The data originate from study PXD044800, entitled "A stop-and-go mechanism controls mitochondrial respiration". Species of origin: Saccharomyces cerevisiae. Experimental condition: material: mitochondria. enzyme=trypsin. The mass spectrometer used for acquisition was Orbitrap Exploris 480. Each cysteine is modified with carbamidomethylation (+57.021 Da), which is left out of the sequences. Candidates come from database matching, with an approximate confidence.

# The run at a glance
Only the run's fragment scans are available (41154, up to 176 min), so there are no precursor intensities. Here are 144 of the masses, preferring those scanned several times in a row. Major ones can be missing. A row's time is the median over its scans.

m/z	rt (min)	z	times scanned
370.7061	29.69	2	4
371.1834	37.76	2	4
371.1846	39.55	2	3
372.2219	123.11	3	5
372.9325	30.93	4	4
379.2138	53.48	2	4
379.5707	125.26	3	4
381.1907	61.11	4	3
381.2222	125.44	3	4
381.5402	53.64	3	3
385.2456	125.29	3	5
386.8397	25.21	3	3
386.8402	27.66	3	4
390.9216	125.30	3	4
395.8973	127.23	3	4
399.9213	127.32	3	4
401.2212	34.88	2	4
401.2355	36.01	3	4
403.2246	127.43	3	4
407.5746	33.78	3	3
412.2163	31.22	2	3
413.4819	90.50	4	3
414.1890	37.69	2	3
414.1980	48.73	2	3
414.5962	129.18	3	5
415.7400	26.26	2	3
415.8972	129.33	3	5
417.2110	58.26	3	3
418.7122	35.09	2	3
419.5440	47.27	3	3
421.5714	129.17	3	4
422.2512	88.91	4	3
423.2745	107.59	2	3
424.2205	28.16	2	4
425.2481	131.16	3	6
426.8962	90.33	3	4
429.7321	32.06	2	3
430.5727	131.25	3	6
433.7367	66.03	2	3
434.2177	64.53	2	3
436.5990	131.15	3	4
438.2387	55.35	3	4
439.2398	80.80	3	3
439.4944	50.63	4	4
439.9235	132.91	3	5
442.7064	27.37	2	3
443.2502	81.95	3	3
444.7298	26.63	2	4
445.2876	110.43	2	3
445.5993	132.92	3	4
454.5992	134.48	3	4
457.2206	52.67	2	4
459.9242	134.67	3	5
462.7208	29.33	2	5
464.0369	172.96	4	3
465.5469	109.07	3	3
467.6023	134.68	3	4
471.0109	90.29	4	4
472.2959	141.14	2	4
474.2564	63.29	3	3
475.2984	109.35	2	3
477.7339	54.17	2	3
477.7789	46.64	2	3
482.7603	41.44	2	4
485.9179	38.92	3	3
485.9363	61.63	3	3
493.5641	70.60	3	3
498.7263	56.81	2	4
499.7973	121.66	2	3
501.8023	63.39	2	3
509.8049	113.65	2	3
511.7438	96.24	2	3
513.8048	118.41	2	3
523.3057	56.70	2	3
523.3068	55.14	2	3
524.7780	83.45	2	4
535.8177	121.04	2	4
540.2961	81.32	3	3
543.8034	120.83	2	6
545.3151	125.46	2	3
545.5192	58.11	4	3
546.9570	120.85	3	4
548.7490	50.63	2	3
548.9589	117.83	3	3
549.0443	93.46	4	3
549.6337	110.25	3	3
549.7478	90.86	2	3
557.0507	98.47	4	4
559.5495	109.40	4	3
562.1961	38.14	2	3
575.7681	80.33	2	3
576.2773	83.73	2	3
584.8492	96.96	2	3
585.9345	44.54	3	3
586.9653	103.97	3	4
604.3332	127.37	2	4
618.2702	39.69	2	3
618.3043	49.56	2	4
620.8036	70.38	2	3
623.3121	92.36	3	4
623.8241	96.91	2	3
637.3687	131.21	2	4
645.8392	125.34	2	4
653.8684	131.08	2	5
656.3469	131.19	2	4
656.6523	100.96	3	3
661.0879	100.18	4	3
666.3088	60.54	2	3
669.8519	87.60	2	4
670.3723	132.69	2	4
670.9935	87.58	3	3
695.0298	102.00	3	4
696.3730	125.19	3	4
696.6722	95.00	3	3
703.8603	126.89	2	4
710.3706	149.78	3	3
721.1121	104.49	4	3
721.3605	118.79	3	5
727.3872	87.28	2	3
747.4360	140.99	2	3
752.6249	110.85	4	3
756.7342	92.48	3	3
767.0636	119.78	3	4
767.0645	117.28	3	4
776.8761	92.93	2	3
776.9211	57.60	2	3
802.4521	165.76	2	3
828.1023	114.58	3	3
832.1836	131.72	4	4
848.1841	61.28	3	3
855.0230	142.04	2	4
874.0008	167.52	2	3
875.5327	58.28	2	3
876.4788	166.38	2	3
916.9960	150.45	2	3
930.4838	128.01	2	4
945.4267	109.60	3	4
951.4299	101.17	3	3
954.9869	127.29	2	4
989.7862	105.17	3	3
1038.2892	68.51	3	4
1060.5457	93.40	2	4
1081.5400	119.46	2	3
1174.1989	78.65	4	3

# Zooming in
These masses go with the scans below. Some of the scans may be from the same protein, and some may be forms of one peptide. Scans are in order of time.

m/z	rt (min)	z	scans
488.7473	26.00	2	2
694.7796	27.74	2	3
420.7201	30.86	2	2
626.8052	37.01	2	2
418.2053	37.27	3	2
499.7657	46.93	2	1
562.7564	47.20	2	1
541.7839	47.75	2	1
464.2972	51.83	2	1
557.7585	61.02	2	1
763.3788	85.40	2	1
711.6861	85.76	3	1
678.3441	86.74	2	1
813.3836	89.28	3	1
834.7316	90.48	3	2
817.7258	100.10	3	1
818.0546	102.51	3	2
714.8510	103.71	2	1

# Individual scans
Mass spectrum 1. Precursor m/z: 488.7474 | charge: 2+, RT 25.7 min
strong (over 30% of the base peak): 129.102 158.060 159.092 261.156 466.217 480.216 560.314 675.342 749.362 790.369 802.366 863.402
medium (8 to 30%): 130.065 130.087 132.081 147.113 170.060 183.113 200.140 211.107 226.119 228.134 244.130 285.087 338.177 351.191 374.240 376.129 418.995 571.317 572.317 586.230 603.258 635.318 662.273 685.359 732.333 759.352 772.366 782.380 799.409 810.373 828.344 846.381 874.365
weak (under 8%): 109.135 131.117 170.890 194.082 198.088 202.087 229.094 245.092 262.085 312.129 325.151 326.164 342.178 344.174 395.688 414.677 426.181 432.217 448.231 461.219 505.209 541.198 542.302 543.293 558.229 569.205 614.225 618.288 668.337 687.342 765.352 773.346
Call: LNNM(ox)NINK, 99%
From: Small ribosomal subunit protein uS3m (VAR1, P02381)
Fragment annotation:
mz,ion
863.402,y7
129.102,y1-H2O
749.362,y6
261.156,y2
228.134,b2
685.359,y6-CH4SO
799.409,y7-CH4SO
147.113,y1
211.107,b2-NH3
376.129,internal-NNM(ox)
130.087,y1-NH3
635.318,y5
603.258,b5
846.381,y7-NH3
732.333,y6-NH3
374.240,y3
200.140,a2
571.317,y5-CH4SO
244.130,y2-NH3
586.230,b5-NH3
325.151,b3-NH3
342.178,b3
618.288,y5-NH3

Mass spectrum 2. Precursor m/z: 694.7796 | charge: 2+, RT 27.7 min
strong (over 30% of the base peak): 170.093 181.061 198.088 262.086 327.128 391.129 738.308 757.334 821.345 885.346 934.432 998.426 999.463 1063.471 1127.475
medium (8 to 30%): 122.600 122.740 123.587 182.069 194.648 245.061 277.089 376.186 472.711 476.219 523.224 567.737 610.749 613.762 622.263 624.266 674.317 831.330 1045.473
Call: NM(ox)EIM(diox)NTMNDK, 20%; else NM(ox)EIMNTM(diox)NDK, 20%; else none of these, 60%
Too few site-determining ions to place the modification firmly.
From: Small ribosomal subunit protein uS3m (VAR1, P02381), if the peptide is right
Fragment annotation (best match):
mz,ion
262.086,b2
885.346,y7
391.129,b3
998.426,y8
1127.475,y9
327.128,b3-CH4SO
198.088,b2-CH4SO
245.061,b2-NH3
376.186,y3

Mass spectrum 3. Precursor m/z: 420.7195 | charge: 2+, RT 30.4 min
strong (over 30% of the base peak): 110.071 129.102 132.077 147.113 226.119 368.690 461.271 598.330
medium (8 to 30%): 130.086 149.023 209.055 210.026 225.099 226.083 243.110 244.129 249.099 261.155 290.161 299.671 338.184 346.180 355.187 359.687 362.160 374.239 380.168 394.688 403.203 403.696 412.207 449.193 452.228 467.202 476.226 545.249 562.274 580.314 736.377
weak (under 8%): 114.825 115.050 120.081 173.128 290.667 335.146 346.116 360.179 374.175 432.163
Call: NQHSLNK, 99%
From: Small ribosomal subunit protein uS3m (VAR1, P02381)
Fragment annotation:
mz,ion
129.102,y1-H2O
598.330,y5
110.071,H immonium
147.113,y1
461.271,y4
130.086,y1-NH3
225.099,b2-H2O
412.207,precursor-NH3++
261.155,y2
467.202,b4
226.083,b2-NH3
452.228,internal-HSLN
299.671,y5++
374.239,y3
244.129,y2-NH3
562.274,b5-H2O
449.193,b4-H2O
243.110,b2
380.168,b3
338.184,internal-HSL
355.187,y6-NH3++
362.160,b3-H2O
580.314,y5-H2O
290.667,y5-H2O++

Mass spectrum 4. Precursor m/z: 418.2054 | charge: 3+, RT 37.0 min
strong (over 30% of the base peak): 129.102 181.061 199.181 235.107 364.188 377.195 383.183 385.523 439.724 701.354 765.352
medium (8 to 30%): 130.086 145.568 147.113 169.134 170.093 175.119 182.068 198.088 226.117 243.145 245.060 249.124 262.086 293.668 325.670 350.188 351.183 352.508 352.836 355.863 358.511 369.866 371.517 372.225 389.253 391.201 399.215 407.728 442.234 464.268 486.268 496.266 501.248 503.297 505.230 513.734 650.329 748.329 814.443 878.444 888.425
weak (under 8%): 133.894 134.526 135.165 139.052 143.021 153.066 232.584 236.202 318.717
Call: NM(ox)LLDM(ox)NNKK, 99%
From: Small ribosomal subunit protein uS3m (VAR1, P02381)
Fragment annotation:
mz,ion
439.724,y7++
765.352,y6
129.102,y1-H2O
383.183,y6++
496.266,y8++
878.444,y7
262.086,b2
147.113,y1
325.670,y5++
198.088,b2-CH4SO
407.728,y7-CH4SO++
130.086,y1-NH3
650.329,y5
814.443,y7-CH4SO
503.297,y4
351.183,y6-CH4SO++
293.668,y5-CH4SO++
464.268,y8-CH4SO++
748.329,y6-NH3
245.060,b2-NH3
486.268,y4-NH3
389.253,y3
372.225,y3-NH3

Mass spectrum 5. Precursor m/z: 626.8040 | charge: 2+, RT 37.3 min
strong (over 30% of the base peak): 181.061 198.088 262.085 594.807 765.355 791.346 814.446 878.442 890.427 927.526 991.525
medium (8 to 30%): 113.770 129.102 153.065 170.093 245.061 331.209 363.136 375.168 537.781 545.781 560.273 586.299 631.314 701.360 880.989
Same neutral mass as scan 4, at another charge and at about the same time. The peaks in common include that scan's b2, y6 and y7.
Call: NM(ox)LLDM(ox)NNKK, 90%
From: Small ribosomal subunit protein uS3m (VAR1, P02381)
Fragment annotation:
mz,ion
262.085,b2
991.525,y8
878.442,y7
927.526,y8-CH4SO
765.355,y6
814.446,y7-CH4SO
198.088,b2-CH4SO
594.807,precursor-CH4SO++
701.360,y6-CH4SO
245.061,b2-NH3
375.168,b3
129.102,y1-H2O

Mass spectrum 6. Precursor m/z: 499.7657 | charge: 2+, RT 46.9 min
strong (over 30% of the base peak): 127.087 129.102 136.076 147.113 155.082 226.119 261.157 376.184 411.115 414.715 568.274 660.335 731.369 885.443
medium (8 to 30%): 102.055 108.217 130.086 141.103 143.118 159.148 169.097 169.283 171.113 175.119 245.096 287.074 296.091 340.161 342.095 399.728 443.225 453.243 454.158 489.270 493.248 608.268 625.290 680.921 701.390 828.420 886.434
Call: IGPAGNIN(deam)NK, 90%; else IGPAGNINN(deam)K, 10%
Too few site-determining ions to place the modification firmly.
From: Small ribosomal subunit protein uS3m (VAR1, P02381)
Fragment annotation (best match):
mz,ion
261.157,y2
731.369,y7
414.715,y8++
660.335,y6
129.102,y1-H2O
885.443,y9
376.184,y3
568.274,internal-PAGNIN(deam)
147.113,y1
226.119,internal-GPA
127.087,internal-GP-CO
155.082,internal-GP
141.103,internal-PA-CO
443.225,y9++
171.113,b2
169.097,internal-PA
828.420,y8
130.086,y1-NH3
340.161,internal-PAGN
493.248,b6-NH3
143.118,a2
453.243,internal-PAGNI
489.270,y4

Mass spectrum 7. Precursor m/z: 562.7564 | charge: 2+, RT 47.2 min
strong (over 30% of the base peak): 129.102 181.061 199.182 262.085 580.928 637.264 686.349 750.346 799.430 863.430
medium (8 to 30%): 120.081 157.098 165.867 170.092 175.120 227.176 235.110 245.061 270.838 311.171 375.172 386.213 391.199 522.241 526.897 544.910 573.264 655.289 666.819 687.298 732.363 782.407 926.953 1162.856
Against scan 5, the neutral mass is about 128.10 Da lighter. Recurring here: that scan's b2 and b3. Shifted by that mass: that scan's y6 to 637.264 (y5 here), y7 to 750.346 (y6 here), y8 to 863.430 (y7 here).
Call: NM(ox)LLDM(ox)NNK, 99%
From: Small ribosomal subunit protein uS3m (VAR1, P02381)
Fragment annotation:
mz,ion
262.085,b2
750.346,y6
637.264,y5
799.430,y7-CH4SO
863.430,y7
129.102,y1-H2O
686.349,y6-CH4SO
573.264,y5-CH4SO
245.061,b2-NH3
522.241,y4
375.172,b3
311.171,b3-CH4SO

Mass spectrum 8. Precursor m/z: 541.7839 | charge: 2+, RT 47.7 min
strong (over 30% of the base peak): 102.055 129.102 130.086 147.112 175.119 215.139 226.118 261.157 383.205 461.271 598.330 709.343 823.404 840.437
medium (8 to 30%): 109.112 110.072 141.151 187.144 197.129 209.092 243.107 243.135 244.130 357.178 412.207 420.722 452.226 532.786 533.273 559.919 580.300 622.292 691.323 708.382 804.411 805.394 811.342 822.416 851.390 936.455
Compared with scan 3, this peptide measures about 242.13 Da heavier. Recurring here: that scan's y1, y2, y4 and y5. Moved by the same mass: that scan's b3 to 622.292 (b5 here).
Call: (fo)-TINQHSLNK, 60%; else T(fo)INQHSLNK, 10%; else none of these, 30%
Too few site-determining ions to place the modification firmly.
From: Small ribosomal subunit protein uS3m (VAR1, P02381), if the peptide is right
Fragment annotation (best match):
mz,ion
129.102,y1-H2O
840.437,y7
147.112,y1
598.330,y5
461.271,y4
261.157,y2
215.139,a2
823.404,y7-NH3
130.086,y1-NH3
102.055,a1
110.072,H immonium
243.135,b2
804.411,b7-H2O
533.273,precursor-NH3++
622.292,b5
822.416,b7
452.226,internal-HSLN
691.323,b6-H2O
805.394,b7-NH3
412.207,y7-NH3++
244.130,y2-NH3
420.722,y7++
532.786,precursor-H2O++
936.455,b8
357.178,b3
243.107,internal-NQ
708.382,y6-H2O

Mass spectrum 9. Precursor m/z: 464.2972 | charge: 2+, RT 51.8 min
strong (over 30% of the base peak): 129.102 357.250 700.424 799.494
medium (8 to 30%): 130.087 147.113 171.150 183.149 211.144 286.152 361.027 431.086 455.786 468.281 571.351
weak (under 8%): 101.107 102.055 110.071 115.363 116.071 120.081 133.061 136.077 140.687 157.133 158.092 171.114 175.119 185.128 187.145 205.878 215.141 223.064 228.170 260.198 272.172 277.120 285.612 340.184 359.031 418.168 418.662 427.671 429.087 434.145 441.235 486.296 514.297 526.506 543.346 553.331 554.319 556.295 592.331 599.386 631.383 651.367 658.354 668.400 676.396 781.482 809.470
Call: KVTIEPIK, 99%
From: Small ribosomal subunit protein uS3m (VAR1, P02381)
Fragment annotation:
mz,ion
129.102,y1-H2O
700.424,y6
357.250,y3
799.494,y7
147.113,y1
571.351,b5
130.087,y1-NH3
455.786,precursor-NH3++
211.144,b2-NH3
468.281,y4-H2O
486.296,y4
102.055,E immonium
554.319,b5-NH3
668.400,b6
599.386,y5
101.107,a1
228.170,b2
553.331,b5-H2O
781.482,b7
260.198,y2
651.367,b6-NH3
441.235,internal-TIEP
187.145,internal-TI-CO
215.141,internal-TI

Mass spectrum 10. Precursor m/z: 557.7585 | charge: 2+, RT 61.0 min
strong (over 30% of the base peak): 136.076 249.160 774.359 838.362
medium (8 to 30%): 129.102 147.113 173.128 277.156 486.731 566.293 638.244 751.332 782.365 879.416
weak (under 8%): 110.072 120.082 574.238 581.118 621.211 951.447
Call: YISLNDM(ox)DK, 99%
From: Small ribosomal subunit protein uS3m (VAR1, P02381)
Fragment annotation:
mz,ion
136.076,Y immonium
249.160,a2
838.362,y7
129.102,y1-H2O
638.244,y5
751.332,y6
277.156,b2
147.113,y1
951.447,y8

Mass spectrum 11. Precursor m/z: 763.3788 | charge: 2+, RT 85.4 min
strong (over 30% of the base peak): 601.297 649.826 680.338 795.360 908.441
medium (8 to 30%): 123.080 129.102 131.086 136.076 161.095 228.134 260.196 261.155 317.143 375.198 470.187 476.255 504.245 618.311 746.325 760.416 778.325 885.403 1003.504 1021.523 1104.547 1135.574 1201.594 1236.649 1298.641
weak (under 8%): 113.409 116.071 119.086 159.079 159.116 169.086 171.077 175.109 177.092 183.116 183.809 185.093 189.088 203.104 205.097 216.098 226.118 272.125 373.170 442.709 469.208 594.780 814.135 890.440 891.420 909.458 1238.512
Call: TSTTNLLN(deam)GTFNNK, 98%
From: Small ribosomal subunit protein uS3m (VAR1, P02381)
Fragment annotation:
mz,ion
795.360,y7
908.441,y8
680.338,y6
1135.574,y10
375.198,y3
1003.504,y9-H2O
129.102,y1-H2O
161.095,a2
618.311,b6
1021.523,y9
261.155,y2
317.143,internal-TTN
778.325,y7-NH3
891.420,y8-NH3
373.170,b4-H2O
272.125,b3-H2O
171.077,b2-H2O
890.440,y8-H2O
189.088,b2

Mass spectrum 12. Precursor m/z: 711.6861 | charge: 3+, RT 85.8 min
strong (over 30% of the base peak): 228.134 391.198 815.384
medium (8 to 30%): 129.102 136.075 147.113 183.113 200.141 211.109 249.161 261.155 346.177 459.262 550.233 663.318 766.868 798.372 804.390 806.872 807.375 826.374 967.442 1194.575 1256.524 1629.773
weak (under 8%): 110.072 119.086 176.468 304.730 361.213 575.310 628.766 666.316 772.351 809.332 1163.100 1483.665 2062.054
Call: LNYIPSNHNLYNN(deam)SNINK, 60%; else LNYIPSNHNLYN(deam)NSNINK, 35%; else LNYIPSNHNLYNNSN(deam)INK, 5%
Too few site-determining ions to place the modification firmly.
From: Small ribosomal subunit protein uS3m (VAR1, P02381)
Fragment annotation (best match):
mz,ion
228.134,b2
815.384,y14++
391.198,b3
136.075,Y immonium
129.102,y1-H2O
807.375,y14-NH3++ isotope
804.390,y7
211.109,b2-NH3
663.318,internal-PSNHNL
261.155,y2
806.872,y14-NH3++
967.442,y8
550.233,internal-PSNHN
1194.575,y10
200.141,a2
147.113,y1
766.868,y13++
1629.773,y14
666.316,y11++
110.072,H immonium
575.310,y5

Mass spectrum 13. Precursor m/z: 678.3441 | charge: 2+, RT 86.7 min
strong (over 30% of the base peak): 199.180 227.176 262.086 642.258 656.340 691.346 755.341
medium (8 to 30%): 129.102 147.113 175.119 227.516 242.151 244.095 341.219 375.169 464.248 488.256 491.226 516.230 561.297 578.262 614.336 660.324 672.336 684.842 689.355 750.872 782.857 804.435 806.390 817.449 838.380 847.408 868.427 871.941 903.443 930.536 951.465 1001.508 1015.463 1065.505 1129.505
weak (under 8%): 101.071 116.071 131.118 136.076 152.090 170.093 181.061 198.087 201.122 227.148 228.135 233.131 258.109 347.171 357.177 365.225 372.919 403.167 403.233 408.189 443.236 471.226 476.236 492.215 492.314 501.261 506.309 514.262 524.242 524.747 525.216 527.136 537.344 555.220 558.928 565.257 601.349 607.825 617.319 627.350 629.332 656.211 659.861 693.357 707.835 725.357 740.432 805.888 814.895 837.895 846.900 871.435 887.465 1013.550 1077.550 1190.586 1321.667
Call: LLNM(ox)ILSM(diox)MNK, 60%; else LLNM(ox)ILSMM(diox)NK, 30%
Too few site-determining ions to place the modification firmly.
From: Small ribosomal subunit protein uS3m (VAR1, P02381)
Fragment annotation (best match):
mz,ion
199.180,a2
227.176,b2
755.341,y6
642.258,y5
868.427,y7
488.256,b4
1065.505,y9-CH4SO
129.102,y1-H2O
341.219,b3
375.169,y3-NH3
1129.505,y9
951.465,y8-CH4SO
1015.463,y8
147.113,y1
565.257,y9++
471.226,b4-NH3
537.344,b5-CH4SO

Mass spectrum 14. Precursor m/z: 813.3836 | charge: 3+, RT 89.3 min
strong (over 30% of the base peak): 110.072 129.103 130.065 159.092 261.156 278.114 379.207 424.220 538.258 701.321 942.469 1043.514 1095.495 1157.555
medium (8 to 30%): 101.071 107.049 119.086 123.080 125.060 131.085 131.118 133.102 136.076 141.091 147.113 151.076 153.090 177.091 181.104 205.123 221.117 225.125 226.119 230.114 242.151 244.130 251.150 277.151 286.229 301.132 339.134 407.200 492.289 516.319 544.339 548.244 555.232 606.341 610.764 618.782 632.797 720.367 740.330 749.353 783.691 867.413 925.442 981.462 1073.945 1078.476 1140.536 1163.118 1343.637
Call: LQHLNNM(ox)NNWNTQIYNYNK, 99%
From: Small ribosomal subunit protein uS3m (VAR1, P02381)
Fragment annotation:
mz,ion
701.321,y5
159.092,W immonium
538.258,y4
1043.514,y8
1157.555,y9
379.207,b3
110.072,H immonium
129.103,y1-H2O
1095.495,b9
261.156,y2
942.469,y7
424.220,y3
278.114,internal-YN
1140.536,y9-NH3
242.151,b2
867.413,b7
244.130,y2-NH3
136.076,Y immonium
981.462,b8
925.442,y7-NH3
101.071,Q immonium
147.113,y1
740.330,b12-NH3++
720.367,b6
606.341,b5
407.200,y3-NH3
230.114,internal-TQ
548.244,b9++
1078.476,b9-NH3
1343.637,y10
251.150,internal-HL
301.132,internal-NW
492.289,b4
225.125,b2-NH3
181.104,b3-H2O++

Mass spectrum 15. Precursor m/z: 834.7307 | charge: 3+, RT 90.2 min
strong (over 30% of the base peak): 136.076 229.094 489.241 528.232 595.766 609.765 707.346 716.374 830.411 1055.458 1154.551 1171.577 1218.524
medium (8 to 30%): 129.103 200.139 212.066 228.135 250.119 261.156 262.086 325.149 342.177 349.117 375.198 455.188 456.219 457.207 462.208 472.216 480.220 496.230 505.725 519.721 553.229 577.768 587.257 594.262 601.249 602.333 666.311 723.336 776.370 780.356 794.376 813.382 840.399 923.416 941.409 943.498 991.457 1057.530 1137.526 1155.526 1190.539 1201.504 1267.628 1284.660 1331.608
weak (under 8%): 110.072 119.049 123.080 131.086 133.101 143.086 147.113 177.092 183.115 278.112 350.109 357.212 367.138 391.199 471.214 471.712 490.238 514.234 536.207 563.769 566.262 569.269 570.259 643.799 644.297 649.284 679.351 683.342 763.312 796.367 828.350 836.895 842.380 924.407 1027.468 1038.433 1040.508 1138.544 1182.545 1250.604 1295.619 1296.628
Call: LNDHNISM(ox)NYINNINNINNNK, 99%
From: Small ribosomal subunit protein uS3m (VAR1, P02381)
Fragment annotation:
mz,ion
136.076,Y immonium
830.411,y7
1055.458,b9
1171.577,y10
489.241,y4
707.346,b6
1218.524,b10
528.232,b9++
1154.551,y10-NH3
609.765,b10++
716.374,y6
229.094,internal-NN
594.262,b5
1057.530,y9
794.376,b7
342.177,internal-INN
943.498,y8
941.409,b8
813.382,y7-NH3
375.198,y3
228.135,b2
602.333,y5
519.721,b9-NH3++
261.156,y2
1331.608,b11
472.216,y4-NH3
1284.660,y11
991.457,b9-CH4SO
462.208,b4-H2O
780.356,b13++
1267.628,y11-NH3
129.103,y1-H2O
480.220,b4
250.119,internal-NY-CO
1201.504,b10-NH3
723.336,b12++
776.370,b7-H2O
200.139,a2
923.416,b8-H2O
601.249,b10-NH3++
666.311,b11++
262.086,internal-M(ox)N
325.149,b3-H2O
456.219,internal-NNIN
349.117,internal-SM(ox)N
147.113,y1
1038.433,b9-NH3
679.351,a6
471.712,b8++ isotope
278.112,internal-NY
110.072,H immonium
391.199,internal-NYI
1040.508,y9-NH3
471.214,b8++
367.138,internal-NDH
836.895,b14++
1027.468,a9

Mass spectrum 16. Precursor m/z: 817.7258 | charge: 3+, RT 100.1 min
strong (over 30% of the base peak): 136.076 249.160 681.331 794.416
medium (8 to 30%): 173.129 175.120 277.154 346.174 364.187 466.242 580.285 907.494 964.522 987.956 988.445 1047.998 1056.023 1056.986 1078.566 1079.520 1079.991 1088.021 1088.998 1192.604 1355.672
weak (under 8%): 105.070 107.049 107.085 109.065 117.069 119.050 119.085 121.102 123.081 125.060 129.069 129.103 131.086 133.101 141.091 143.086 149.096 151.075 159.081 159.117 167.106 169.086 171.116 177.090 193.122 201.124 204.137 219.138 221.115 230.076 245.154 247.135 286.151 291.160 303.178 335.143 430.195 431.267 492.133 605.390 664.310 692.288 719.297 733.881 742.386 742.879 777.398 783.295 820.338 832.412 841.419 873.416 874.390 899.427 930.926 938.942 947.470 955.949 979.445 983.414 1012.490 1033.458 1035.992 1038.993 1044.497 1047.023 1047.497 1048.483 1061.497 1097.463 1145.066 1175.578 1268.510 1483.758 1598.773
Call: YISLNDM(ox)DKYNNGILTNYQR, 99%
From: Small ribosomal subunit protein uS3m (VAR1, P02381)
Fragment annotation:
mz,ion
249.160,a2
136.076,Y immonium
794.416,y6
681.331,y5
277.154,b2
1088.021,y18++
1355.672,y11
964.522,y8
1192.604,y10
580.285,y4
364.187,b3
346.174,b3-H2O
1078.566,y9
173.129,internal-IS-CO
175.120,y1
987.956,y16++
907.494,y7
466.242,y3
201.124,internal-IS
955.949,y16-CH4SO++
303.178,y2
1044.497,y17++
930.926,y15++
1012.490,y17-CH4SO++
873.416,y14++
1483.758,y12
742.386,y12++
1175.578,y10-NH3
979.445,y16-NH3++
230.076,internal-ND
777.398,y6-NH3
1035.992,y17-NH3++
841.419,y14-CH4SO++
430.195,internal-SLND
286.151,y2-NH3
1598.773,y13
733.881,y12-NH3++
664.310,y5-NH3

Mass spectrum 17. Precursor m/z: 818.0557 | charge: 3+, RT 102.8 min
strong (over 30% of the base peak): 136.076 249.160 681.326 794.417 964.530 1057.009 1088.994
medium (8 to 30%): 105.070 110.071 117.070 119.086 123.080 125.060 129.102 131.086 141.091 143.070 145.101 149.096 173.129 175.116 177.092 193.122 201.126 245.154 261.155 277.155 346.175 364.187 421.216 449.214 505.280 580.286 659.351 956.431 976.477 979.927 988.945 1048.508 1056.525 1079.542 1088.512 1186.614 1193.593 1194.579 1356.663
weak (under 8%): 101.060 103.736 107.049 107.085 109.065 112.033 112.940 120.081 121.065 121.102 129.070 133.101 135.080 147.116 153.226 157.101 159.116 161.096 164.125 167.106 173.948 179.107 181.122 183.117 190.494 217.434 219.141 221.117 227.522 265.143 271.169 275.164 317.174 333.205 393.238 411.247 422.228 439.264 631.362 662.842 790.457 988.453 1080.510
Against scan 16, this peptide measures about 0.99 Da heavier. Shared peaks include that scan's b2, b3, y1, y4, y5, y6 and y8. Moved by the same mass, divided by the ion's charge: scan 16's y9 to 1079.542, y10 to 1193.593, y11 to 1356.663, y16++ to 988.453, y18++ to 1088.512.
Call: YISLNDM(ox)DKYNN(deam)GILTNYQR, 98%
From: Small ribosomal subunit protein uS3m (VAR1, P02381)
Fragment annotation:
mz,ion
249.160,a2
136.076,Y immonium
794.417,y6
681.326,y5
964.530,y8
1088.512,y18++
277.155,b2
449.214,y3-NH3
1193.593,y10
1079.542,y9
1356.663,y11
580.286,y4
364.187,b3
201.126,internal-IS
173.129,internal-IS-CO
175.116,y1
346.175,b3-H2O
979.927,y16-NH3++
988.453,y16++

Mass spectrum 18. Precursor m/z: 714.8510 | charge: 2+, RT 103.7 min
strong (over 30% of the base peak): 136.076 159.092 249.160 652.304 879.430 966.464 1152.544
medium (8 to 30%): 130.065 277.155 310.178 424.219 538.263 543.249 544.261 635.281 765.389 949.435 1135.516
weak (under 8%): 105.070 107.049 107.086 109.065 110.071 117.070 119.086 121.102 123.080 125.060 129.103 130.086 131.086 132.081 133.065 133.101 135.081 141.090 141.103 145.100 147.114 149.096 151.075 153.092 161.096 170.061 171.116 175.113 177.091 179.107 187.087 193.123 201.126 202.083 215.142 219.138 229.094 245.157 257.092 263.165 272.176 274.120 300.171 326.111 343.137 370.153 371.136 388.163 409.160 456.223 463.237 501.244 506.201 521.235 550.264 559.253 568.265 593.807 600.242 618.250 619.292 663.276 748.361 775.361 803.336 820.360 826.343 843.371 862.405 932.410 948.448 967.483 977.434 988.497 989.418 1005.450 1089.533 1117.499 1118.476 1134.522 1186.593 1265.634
Call: YLWSNINNNYK, 99%
From: Small ribosomal subunit protein uS3m (VAR1, P02381)
Fragment annotation:
mz,ion
159.092,W immonium
136.076,Y immonium
249.160,a2
966.464,y8
1152.544,y9
652.304,y5
879.430,y7
765.389,y6
277.155,b2
538.263,y4
1135.516,y9-NH3
949.435,y8-NH3
424.219,y3
635.281,y5-NH3
310.178,y2
862.405,y7-NH3
274.120,internal-WS
129.103,y1-H2O
388.163,internal-WSN
343.137,internal-NNN
147.114,y1
130.086,y1-NH3
300.171,internal-LW
272.176,internal-LW-CO
229.094,internal-NN
748.361,y6-NH3
948.448,y8-H2O
1134.522,y9-H2O
568.265,y9-NH3++
463.237,b3
521.235,y4-NH3
1265.634,y10
456.223,internal-NINN
370.153,internal-WSN-H2O
550.264,b4
506.201,internal-NNNY
202.083,internal-SN
501.244,internal-LWSN

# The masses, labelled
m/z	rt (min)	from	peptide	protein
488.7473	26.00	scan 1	LNNM(ox)NINK	VAR1
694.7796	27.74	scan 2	NM(ox)EIM(diox)NTMNDK (only a guess)	VAR1, if the peptide is right
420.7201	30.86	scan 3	NQHSLNK	VAR1
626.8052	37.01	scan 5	NM(ox)LLDM(ox)NNKK	VAR1
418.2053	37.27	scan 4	NM(ox)LLDM(ox)NNKK	VAR1
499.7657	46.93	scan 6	IGPAGNIN(deam)NK (site uncertain)	VAR1
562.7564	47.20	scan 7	NM(ox)LLDM(ox)NNK	VAR1
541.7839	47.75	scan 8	(fo)-TINQHSLNK (uncertain)	VAR1, if the peptide is right
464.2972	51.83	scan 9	KVTIEPIK	VAR1
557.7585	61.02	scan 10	YISLNDM(ox)DK	VAR1
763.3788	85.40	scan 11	TSTTNLLN(deam)GTFNNK	VAR1
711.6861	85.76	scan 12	LNYIPSNHNLYNN(deam)SNINK (site uncertain)	VAR1
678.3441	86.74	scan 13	LLNM(ox)ILSM(diox)MNK (site uncertain)	VAR1
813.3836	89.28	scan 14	LQHLNNM(ox)NNWNTQIYNYNK	VAR1
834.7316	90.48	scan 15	LNDHNISM(ox)NYINNINNINNNK	VAR1
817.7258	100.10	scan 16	YISLNDM(ox)DKYNNGILTNYQR	VAR1
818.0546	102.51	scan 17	YISLNDM(ox)DKYNN(deam)GILTNYQR	VAR1
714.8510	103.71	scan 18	YLWSNINNNYK	VAR1

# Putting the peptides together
- Scans 1, 3, 4, 5, 6, 7, 9, 10, 11, 12, 13, 14, 15, 16, 17 and 18: 14 peptides of Small ribosomal subunit protein uS3m (VAR1, P02381). These scans cover residues 5-15, 40-49, 74-102, 127-134, 142-148, 202-209, 223-242, 251-271, 342-355 and 357-385 of its 398 residues. Scans 2 and 8 may belong here too.